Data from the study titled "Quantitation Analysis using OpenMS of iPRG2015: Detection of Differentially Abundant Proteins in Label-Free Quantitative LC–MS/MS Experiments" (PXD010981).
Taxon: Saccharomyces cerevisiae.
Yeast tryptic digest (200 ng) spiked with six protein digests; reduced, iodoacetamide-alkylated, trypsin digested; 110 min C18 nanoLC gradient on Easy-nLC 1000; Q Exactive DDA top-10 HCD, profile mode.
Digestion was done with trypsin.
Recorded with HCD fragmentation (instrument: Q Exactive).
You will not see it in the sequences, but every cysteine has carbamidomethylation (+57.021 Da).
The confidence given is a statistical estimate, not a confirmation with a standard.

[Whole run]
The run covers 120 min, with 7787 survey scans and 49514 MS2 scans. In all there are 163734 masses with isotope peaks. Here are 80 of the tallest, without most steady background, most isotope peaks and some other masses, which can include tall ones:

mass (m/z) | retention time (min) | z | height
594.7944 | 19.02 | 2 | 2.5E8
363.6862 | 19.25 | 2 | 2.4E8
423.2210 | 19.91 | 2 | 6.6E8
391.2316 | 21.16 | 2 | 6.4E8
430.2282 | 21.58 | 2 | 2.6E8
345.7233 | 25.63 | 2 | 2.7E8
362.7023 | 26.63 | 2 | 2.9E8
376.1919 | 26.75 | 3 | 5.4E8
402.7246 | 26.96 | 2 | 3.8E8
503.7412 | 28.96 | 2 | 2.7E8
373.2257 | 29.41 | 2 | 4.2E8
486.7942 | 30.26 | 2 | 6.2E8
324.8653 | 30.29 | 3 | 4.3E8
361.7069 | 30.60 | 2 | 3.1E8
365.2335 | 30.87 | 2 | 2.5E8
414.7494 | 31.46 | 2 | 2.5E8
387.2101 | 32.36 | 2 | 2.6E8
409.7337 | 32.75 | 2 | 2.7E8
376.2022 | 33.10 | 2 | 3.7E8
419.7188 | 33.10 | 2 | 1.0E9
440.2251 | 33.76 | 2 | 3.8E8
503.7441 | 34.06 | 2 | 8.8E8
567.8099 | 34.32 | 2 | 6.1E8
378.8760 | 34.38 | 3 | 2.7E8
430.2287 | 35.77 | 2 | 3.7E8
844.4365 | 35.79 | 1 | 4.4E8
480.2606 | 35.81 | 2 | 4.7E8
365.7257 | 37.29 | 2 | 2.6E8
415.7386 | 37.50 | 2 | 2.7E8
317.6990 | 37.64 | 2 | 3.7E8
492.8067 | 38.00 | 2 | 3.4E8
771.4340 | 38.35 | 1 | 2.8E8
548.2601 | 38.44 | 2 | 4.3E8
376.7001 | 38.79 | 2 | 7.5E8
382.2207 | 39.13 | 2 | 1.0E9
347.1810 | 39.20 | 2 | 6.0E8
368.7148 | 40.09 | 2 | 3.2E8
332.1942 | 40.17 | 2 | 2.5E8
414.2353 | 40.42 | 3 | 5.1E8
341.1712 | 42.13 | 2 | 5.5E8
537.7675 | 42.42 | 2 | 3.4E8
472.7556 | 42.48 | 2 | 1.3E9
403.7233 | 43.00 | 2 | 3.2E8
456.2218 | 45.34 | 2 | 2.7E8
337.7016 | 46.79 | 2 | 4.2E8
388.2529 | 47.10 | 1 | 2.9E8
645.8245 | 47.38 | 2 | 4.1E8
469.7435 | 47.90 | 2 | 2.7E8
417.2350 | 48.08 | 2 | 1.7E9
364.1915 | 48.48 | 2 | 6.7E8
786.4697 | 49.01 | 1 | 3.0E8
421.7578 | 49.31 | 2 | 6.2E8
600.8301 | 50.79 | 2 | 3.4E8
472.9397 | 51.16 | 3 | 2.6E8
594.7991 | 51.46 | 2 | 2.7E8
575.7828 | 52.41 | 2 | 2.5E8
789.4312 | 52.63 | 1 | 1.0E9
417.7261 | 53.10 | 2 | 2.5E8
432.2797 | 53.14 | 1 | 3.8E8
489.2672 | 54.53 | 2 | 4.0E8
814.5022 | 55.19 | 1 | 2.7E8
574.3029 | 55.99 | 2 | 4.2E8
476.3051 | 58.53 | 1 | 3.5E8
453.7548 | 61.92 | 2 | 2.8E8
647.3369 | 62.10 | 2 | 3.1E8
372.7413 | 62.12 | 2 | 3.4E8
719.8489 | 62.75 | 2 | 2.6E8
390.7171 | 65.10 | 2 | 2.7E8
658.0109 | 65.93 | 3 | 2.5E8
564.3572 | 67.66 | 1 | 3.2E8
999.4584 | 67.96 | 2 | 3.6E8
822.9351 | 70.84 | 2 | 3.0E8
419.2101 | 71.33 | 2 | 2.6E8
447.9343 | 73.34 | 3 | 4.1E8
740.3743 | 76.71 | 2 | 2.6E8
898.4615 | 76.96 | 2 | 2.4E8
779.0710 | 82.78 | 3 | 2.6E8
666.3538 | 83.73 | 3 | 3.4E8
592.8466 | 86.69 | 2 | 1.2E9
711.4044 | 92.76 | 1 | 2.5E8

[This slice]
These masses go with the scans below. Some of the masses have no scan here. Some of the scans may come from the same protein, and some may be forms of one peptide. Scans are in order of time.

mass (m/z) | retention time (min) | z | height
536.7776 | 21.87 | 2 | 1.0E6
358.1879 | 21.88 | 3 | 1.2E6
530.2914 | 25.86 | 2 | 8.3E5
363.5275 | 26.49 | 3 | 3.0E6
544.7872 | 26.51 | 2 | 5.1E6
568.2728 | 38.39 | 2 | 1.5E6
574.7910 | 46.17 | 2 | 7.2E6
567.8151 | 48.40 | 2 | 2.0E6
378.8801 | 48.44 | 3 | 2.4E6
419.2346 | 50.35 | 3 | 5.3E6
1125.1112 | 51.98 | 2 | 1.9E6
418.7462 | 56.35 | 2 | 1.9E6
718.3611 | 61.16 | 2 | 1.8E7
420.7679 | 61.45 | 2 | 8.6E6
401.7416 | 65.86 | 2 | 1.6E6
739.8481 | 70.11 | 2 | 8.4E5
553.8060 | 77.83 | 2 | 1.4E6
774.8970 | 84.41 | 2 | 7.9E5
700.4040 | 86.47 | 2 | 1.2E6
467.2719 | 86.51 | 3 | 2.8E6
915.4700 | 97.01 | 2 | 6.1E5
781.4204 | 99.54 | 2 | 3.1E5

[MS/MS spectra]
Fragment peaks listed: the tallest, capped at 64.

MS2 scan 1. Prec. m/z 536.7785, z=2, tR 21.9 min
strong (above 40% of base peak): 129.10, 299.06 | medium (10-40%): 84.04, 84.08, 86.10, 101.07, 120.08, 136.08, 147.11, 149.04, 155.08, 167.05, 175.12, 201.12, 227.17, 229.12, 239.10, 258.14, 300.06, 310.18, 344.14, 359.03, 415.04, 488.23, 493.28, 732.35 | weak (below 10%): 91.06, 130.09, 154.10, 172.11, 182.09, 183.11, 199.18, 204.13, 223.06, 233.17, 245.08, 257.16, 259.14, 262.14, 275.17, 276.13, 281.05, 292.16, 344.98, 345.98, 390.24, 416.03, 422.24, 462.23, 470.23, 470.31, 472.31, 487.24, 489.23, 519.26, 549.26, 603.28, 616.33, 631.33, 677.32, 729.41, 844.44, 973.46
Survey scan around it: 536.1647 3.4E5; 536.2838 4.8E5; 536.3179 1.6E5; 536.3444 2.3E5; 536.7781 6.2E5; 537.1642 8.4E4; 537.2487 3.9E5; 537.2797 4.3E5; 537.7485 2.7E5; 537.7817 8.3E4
Peptide call: VEDIKPEDK
Confidence: 99%
Alternative assignments: none
Assigned peaks: 84.04: imm. E-H2O, 84.08: imm. K-NH3, 86.10: imm. L/I, 129.10: y1-H2O, 130.09: y1-NH3, 147.11: y1, 201.12: a2, 229.12: b2, 262.14: y2, 344.14: b3, 470.23: y4-H2O, 487.24: y8(2+), 488.23: y4, 616.33: y5, 729.41: y6, 844.44: y7

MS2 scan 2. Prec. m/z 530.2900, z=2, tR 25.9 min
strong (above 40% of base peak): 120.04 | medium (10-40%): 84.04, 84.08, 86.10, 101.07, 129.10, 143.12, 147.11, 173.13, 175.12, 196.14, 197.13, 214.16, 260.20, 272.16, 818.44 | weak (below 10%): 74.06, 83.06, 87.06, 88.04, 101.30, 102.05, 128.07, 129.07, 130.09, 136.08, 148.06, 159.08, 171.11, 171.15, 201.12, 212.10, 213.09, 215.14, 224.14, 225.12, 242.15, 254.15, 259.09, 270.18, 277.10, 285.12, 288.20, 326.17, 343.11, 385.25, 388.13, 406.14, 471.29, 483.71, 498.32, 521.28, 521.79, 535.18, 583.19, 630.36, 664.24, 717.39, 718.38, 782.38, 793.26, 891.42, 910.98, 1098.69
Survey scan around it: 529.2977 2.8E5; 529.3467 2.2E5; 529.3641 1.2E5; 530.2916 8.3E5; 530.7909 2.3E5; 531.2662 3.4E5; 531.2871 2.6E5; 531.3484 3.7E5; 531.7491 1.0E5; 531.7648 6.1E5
Peptide call: QLTSNQQIK
Confidence: 99%
Alternative assignments: none
Assigned peaks: 74.06: imm. T, 84.04: imm. Q-NH3, 84.08: imm. K-NH3, 86.10: imm. L/I, 87.06: imm. N, 101.07: a1, 129.10: y1-H2O, 130.09: y1-NH3, 147.11: y1, 214.16: a2, 224.14: b2-H2O, 225.12: b2-NH3, 242.15: b2, 260.20: y2, 326.17: b3-NH3, 521.28: p-H2O(2+), 521.79: p-NH3(2+), 630.36: y5, 717.39: y6, 782.38: b7-H2O, 818.44: y7

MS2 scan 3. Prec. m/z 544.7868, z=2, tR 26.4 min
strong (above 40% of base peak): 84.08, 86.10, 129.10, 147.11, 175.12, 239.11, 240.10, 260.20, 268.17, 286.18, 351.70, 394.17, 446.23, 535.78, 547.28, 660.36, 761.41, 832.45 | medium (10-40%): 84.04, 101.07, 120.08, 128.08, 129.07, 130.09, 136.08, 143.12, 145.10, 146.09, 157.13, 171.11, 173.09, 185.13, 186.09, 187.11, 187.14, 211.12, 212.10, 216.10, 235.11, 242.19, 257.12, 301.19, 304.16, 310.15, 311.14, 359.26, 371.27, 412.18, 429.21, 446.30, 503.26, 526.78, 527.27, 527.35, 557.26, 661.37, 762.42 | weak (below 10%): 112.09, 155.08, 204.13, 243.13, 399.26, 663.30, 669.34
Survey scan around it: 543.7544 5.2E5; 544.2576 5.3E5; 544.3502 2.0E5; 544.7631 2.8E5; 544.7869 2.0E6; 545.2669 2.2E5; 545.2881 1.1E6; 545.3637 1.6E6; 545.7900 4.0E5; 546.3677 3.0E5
Peptide call: QQATLTPSSR
Confidence: 99%
Alternative assignments: none
Assigned peaks: 84.04: imm. Q-NH3, 86.10: imm. L/I, 101.07: a1, 112.09: imm. R-NH3, 145.10: int(AT-CO), 155.08: int(AT-H2O), 173.09: int(AT), 175.12: y1, 239.11: b2-H2O, 240.10: b2-NH3, 257.12: b2, 268.17: int(ATL-H2O), 286.18: int(ATL), 310.15: b3-H2O, 311.14: b3-NH3, 412.18: b4-NH3, 429.21: b4, 446.23: y4, 535.78: p-H2O(2+), 547.28: y5, 660.36: y6, 761.41: y7, 832.45: y8

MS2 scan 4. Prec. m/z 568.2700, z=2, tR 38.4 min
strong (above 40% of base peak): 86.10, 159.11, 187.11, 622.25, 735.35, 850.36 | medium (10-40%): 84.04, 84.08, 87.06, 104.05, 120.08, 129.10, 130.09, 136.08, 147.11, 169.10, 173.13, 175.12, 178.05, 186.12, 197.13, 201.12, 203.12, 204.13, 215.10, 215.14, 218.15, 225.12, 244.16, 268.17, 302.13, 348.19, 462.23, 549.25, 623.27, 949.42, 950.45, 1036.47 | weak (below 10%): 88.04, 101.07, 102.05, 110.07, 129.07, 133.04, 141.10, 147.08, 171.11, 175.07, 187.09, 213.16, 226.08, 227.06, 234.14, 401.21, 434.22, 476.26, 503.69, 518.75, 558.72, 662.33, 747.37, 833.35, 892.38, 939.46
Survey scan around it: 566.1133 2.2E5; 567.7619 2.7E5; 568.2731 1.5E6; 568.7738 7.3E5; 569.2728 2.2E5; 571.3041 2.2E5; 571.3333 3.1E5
Peptide call: VSVDICNNSK
Confidence: 90%
Alternative assignments: none
Assigned peaks: 84.08: imm. K-NH3, 86.10: imm. L/I, 87.06: imm. N, 88.04: imm. D, 129.10: y1-H2O, 130.09: y1-NH3, 133.04: imm. C(cam), 147.11: y1, 159.11: a2, 169.10: b2-H2O, 187.11: b2, 215.10: int(VD), 234.14: y2, 268.17: b3-H2O, 302.13: int(SVD), 348.19: y3, 401.21: b4, 462.23: y4, 518.75: y9(2+), 622.25: y5, 735.35: y6, 833.35: y7-NH3, 850.36: y7, 949.42: y8, 1036.47: y9

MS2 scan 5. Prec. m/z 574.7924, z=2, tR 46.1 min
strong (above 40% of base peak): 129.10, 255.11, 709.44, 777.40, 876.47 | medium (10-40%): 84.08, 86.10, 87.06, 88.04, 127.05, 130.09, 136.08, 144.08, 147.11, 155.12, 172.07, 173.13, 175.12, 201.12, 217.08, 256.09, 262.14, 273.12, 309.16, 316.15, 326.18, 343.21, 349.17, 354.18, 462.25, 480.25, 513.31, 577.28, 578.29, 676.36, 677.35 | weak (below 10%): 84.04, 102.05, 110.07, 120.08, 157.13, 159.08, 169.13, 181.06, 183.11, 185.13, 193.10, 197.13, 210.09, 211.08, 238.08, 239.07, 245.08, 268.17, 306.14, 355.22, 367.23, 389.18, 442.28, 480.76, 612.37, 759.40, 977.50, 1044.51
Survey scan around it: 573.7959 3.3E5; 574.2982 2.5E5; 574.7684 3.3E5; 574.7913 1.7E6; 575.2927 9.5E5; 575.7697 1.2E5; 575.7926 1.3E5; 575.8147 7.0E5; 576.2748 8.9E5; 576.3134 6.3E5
Peptide call: NGTVTVDLSDK
Confidence: 99%
Alternative assignments: none
Assigned peaks: 84.08: imm. K-NH3, 86.10: imm. L/I, 87.06: a1, 88.04: imm. D, 129.10: y1-H2O, 130.09: y1-NH3, 144.08: a2, 147.11: y1, 159.08: int(GT), 172.07: b2, 173.13: int(TV-CO), 183.11: int(TV-H2O), 201.12: int(TV), 255.11: b3-H2O, 256.09: b3-NH3, 262.14: y2, 273.12: b3, 316.15: int(TVD), 349.17: y3, 354.18: b4-H2O, 462.25: y4, 480.25: y9-H2O(2+), 577.28: y5, 676.36: y6, 759.40: y7-H2O, 777.40: y7, 876.47: y8, 977.50: y9

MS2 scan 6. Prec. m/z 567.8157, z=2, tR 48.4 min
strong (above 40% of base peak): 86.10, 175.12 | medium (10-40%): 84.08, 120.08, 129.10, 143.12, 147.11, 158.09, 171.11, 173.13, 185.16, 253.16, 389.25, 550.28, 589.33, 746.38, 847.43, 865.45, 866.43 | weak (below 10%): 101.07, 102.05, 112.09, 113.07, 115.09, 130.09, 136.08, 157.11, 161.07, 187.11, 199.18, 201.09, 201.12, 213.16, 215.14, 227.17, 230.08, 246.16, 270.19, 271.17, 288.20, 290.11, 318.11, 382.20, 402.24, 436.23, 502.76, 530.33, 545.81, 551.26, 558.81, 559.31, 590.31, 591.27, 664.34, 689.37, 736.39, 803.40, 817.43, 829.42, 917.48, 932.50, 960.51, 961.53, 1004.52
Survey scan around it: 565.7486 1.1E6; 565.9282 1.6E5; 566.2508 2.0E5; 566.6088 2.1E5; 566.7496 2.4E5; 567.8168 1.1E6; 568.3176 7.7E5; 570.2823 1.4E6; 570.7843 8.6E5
Peptide call: LREFAETLR
Confidence: 99%
Alternative assignments: none
Assigned peaks: 86.10: imm. L/I, 102.05: imm. E, 112.09: imm. R-NH3, 120.08: imm. F, 157.11: y1-H2O, 158.09: y1-NH3, 175.12: y1, 201.09: int(AE), 215.14: int(TL), 253.16: b2-NH3, 270.19: b2, 271.17: y2-NH3, 288.20: y2, 382.20: b3-NH3, 389.25: y3, 502.76: y8-NH3(2+), 558.81: p-H2O(2+), 559.31: p-NH3(2+), 589.33: y5, 736.39: y6, 746.38: b6, 829.42: b7-H2O, 847.43: b7, 865.45: y7, 960.51: b8, 1004.52: y8-NH3

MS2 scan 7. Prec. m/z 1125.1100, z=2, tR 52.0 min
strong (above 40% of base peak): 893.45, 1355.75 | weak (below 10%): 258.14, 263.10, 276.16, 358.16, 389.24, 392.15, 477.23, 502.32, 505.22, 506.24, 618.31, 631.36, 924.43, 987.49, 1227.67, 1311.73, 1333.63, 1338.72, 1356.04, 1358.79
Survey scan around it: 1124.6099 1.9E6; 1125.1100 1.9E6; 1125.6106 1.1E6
Peptide call: unidentified

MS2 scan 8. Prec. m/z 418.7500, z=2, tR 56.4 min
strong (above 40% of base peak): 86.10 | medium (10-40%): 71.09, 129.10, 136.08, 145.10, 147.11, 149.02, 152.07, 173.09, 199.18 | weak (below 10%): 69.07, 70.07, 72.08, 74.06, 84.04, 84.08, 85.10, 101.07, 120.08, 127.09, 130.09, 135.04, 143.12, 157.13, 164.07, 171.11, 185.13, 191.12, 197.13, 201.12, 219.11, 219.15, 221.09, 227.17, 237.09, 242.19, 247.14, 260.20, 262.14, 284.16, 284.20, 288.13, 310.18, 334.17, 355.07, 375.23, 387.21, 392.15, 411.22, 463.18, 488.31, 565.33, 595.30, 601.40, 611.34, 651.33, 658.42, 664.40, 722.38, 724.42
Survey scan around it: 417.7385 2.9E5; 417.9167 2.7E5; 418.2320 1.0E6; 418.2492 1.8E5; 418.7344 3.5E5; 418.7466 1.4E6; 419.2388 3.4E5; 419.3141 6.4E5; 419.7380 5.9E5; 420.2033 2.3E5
Peptide call: TAVFSALK
Confidence: 90%
Alternative assignments: none
Assigned peaks: 72.08: imm. V, 74.06: a1, 84.08: imm. K-NH3, 86.10: imm. L/I, 120.08: imm. F, 129.10: y1-H2O, 130.09: y1-NH3, 143.12: int(AV-CO), 145.10: a2, 147.11: y1, 157.13: int(AL-CO), 171.11: int(AV), 173.09: b2, 185.13: int(AL), 201.12: y4-NH3(2+), 219.15: int(VF-CO), 242.19: y2-H2O, 247.14: int(VF), 260.20: y2, 334.17: int(VFS), 565.33: y5, 664.40: y6

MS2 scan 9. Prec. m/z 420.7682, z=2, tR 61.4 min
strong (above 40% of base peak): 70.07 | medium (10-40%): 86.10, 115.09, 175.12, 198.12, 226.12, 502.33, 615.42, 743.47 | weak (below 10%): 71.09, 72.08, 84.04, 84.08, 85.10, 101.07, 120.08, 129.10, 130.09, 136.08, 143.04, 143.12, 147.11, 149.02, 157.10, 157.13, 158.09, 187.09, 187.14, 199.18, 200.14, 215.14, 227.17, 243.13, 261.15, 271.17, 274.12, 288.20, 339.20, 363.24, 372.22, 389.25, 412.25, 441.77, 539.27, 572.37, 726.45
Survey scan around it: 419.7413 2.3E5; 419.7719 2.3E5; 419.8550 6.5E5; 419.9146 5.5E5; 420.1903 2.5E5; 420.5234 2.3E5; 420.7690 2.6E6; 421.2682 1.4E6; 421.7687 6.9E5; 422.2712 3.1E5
Peptide call: PQLLTLR
Confidence: 90%
Alternative assignments: none
Assigned peaks: 70.07: imm. P, 84.04: imm. Q-NH3, 86.10: imm. L/I, 101.07: imm. Q, 158.09: y1-NH3, 175.12: y1, 187.14: int(LT-CO), 198.12: a2, 199.18: int(LL-CO), 215.14: int(LT), 226.12: b2, 227.17: int(LL), 271.17: y2-NH3, 288.20: y2, 339.20: b3, 363.24: y6-H2O(2+), 372.22: y3-NH3, 389.25: y3, 412.25: p-NH3(2+), 502.33: y4, 615.42: y5, 726.45: y6-NH3, 743.47: y6

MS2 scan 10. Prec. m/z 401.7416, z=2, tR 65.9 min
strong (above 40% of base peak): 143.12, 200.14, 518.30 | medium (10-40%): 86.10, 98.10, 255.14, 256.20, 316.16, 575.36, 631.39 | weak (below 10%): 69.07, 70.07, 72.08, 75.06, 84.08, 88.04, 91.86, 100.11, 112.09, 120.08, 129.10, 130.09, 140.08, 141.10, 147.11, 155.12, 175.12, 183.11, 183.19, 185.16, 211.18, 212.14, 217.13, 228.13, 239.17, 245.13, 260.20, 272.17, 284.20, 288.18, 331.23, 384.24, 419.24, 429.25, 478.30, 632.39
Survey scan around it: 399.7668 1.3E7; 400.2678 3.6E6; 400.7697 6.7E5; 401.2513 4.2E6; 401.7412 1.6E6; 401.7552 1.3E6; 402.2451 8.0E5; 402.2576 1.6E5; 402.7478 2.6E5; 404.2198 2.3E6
Peptide call: NIPFAIK
Confidence: 90%
Alternative assignments: none
Assigned peaks: 70.07: imm. P, 84.08: imm. K-NH3, 86.10: imm. L/I, 120.08: imm. F, 129.10: y1-H2O, 130.09: y1-NH3, 147.11: y1, 200.14: a2, 228.13: b2, 260.20: y2, 288.18: y5(2+), 316.16: int(PFA), 331.23: y3, 478.30: y4, 575.36: y5

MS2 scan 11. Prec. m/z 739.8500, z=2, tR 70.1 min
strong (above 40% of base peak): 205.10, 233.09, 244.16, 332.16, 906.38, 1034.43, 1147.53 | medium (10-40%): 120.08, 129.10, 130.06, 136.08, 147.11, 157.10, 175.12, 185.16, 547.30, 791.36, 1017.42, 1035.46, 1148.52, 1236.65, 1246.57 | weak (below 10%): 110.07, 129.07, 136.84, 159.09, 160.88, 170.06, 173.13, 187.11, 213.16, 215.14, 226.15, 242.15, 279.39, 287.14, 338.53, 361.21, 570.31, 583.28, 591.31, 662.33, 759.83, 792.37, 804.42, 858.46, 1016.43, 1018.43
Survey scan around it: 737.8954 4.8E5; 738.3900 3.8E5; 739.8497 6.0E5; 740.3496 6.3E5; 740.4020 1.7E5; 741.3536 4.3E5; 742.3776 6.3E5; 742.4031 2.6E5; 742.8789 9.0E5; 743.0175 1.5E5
Peptide call: TMVIQDEDWSVR
Confidence: 99%
Alternative assignments: none
Assigned peaks: 159.09: imm. W, 175.12: y1, 185.16: int(VI-CO), 187.11: int(SV), 205.10: a2, 213.16: int(VI), 233.09: b2, 332.16: b3, 361.21: y3, 547.30: y4, 662.33: y5, 791.36: y6, 906.38: y7, 1016.43: y8-H2O, 1017.42: y8-NH3, 1034.43: y8, 1147.53: y9, 1246.57: y10

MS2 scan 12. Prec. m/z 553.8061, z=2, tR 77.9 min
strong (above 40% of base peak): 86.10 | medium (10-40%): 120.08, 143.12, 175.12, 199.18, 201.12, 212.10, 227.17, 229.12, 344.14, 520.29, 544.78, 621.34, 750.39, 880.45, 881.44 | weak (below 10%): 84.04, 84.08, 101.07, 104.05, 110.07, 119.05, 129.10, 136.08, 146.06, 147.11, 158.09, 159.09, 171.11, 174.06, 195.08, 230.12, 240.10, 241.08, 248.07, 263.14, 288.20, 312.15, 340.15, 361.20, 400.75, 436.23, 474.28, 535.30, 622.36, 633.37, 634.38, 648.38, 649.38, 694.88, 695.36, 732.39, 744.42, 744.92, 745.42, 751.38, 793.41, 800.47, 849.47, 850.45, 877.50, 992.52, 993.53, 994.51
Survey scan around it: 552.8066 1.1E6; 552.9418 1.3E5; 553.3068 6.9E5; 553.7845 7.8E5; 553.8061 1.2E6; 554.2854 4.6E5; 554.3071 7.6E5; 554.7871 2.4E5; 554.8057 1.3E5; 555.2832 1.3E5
Peptide call: ILSCLTMLR
Confidence: 99%
Alternative assignments: none
Assigned peaks: 86.10: imm. L/I, 104.05: imm. M, 158.09: y1-NH3, 175.12: y1, 199.18: a2, 201.12: int(LS), 227.17: b2, 248.07: int(SC), 288.20: y2, 520.29: y4, 633.37: y5, 793.41: y6, 880.45: y7, 993.53: y8

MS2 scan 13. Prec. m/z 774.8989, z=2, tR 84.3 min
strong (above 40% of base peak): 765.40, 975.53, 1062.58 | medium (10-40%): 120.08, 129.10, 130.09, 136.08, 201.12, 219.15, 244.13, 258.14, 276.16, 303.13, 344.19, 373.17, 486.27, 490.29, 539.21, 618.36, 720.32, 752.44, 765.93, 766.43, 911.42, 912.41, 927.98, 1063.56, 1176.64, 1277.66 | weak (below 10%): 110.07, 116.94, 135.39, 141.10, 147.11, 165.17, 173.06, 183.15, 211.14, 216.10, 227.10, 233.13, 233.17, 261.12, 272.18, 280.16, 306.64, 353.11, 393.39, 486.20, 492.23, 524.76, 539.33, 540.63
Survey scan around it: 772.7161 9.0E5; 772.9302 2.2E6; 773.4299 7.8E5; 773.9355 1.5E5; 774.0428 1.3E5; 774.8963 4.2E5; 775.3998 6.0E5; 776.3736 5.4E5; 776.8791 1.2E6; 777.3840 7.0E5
Peptide call: N(deam)GVTNSPLFQTIEK
Confidence: 90%
Alternative assignments: none
Assigned peaks: 120.08: imm. F, 129.10: y1-H2O, 130.09: y1-NH3, 147.11: y1, 173.06: b2, 183.15: int(PL-CO), 201.12: int(VT), 211.14: int(PL), 216.10: int(TN), 244.13: a3, 258.14: y2-H2O, 276.16: y2, 373.17: b4, 490.29: y4, 618.36: y5, 975.53: y8, 1062.58: y9, 1176.64: y10, 1277.66: y11

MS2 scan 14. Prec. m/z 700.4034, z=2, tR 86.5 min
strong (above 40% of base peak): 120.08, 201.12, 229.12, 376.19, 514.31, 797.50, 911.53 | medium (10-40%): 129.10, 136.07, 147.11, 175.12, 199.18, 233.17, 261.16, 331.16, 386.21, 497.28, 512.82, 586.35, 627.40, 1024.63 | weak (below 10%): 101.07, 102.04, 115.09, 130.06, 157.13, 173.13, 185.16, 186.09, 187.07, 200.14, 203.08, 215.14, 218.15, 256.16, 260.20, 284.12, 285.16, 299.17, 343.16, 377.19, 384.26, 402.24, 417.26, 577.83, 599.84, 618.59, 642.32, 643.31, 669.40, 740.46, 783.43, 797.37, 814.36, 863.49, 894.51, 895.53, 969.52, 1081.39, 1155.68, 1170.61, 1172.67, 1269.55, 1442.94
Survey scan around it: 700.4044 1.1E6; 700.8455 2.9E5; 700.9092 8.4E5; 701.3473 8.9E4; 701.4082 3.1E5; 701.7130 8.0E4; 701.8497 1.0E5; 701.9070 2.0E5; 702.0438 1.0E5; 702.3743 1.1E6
Peptide call: DLFLNGLLPNRK
Confidence: 99%
Alternative assignments: none
Assigned peaks: 120.08: imm. F, 129.10: y1-H2O, 147.11: y1, 201.12: a2, 229.12: b2, 233.17: int(LF-CO), 261.16: int(LF), 285.16: int(LNG), 376.19: b3, 417.26: y3, 497.28: y4-NH3, 512.82: y9(2+), 514.31: y4, 577.83: y10-NH3(2+), 586.35: y10(2+), 627.40: y5, 642.32: b6-H2O, 643.31: b6-NH3, 797.50: y7, 894.51: y8-NH3, 911.53: y8, 1024.63: y9

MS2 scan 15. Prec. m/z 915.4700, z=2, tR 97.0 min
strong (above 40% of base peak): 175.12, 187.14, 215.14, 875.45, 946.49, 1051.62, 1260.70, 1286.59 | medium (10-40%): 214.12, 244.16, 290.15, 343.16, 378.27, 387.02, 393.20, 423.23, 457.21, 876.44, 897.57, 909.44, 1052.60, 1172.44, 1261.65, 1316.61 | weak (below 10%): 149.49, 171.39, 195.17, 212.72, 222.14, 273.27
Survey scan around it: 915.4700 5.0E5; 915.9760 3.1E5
Peptide call: VNENISNLAPFLIDDR
Confidence: 90%
Alternative assignments: none
Assigned peaks: 175.12: y1, 214.12: b2, 290.15: y2, 343.16: b3, 457.21: b4, 875.45: y7, 946.49: y8

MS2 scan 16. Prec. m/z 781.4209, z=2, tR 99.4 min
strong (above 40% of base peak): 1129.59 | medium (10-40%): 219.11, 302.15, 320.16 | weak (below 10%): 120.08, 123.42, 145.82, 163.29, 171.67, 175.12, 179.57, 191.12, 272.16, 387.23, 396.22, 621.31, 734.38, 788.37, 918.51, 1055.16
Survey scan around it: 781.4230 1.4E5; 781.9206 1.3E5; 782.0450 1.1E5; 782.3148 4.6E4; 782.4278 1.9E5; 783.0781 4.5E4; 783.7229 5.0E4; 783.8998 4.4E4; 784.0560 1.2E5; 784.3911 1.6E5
Peptide call: FATIPNAILLDSMR
Confidence: 99%
Alternative assignments: none
Assigned peaks: 120.08: imm. F, 175.12: y1, 191.12: a2, 219.11: b2, 302.15: b3-H2O, 320.16: b3, 396.22: int(IPNA), 621.31: y5, 734.38: y6, 918.51: y8, 1129.59: y10

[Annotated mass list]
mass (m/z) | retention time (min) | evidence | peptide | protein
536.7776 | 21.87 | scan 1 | VEDIKPEDK | MAK21
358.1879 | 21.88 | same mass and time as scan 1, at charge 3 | VEDIKPEDK | MAK21
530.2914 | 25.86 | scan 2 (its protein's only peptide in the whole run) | QLTSNQQIK | FKH2 (rests on one peptide)
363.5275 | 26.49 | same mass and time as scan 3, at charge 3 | QQATLTPSSR | PIN4
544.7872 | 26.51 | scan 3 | QQATLTPSSR | PIN4
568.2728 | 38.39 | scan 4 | VSVDICNNSK | ECM29
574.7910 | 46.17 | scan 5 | NGTVTVDLSDK | YMR315W
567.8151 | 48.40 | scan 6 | LREFAETLR | LAP3
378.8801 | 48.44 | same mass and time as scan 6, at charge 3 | LREFAETLR | LAP3
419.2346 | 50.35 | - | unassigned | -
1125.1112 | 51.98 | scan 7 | unassigned | -
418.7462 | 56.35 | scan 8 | TAVFSALK | ECM29
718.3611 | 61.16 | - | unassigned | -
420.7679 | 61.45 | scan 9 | PQLLTLR | -
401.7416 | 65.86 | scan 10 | NIPFAIK | PIN4
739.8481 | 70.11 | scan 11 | TMVIQDEDWSVR | ECM29
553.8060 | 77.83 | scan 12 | ILSCLTMLR | SDA1
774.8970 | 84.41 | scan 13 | N(deam)GVTNSPLFQTIEK | ECM29
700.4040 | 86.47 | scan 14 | DLFLNGLLPNRK | MAK21
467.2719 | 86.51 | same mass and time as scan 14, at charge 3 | DLFLNGLLPNRK | MAK21
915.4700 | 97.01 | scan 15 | VNENISNLAPFLIDDR | MSY1
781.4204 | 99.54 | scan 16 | FATIPNAILLDSMR | IRA2

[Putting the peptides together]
- Scans 1 and 14: 2 peptides of Ribosome biogenesis protein MAK21 (MAK21, Q12176). These scans cover residues 329-340 and 843-851 of its 1025 residues.
- Scans 3 and 10: 2 peptides of RNA-binding protein PIN4 (PIN4, P34217). These scans cover residues 91-97 and 507-516 of its 668 residues.
- Scans 4, 8, 11 and 13: 4 peptides of Proteasome component ECM29 (ECM29, P38737). These scans cover residues 54-61, 636-647, 1359-1372 and 1735-1744 of its 1868 residues.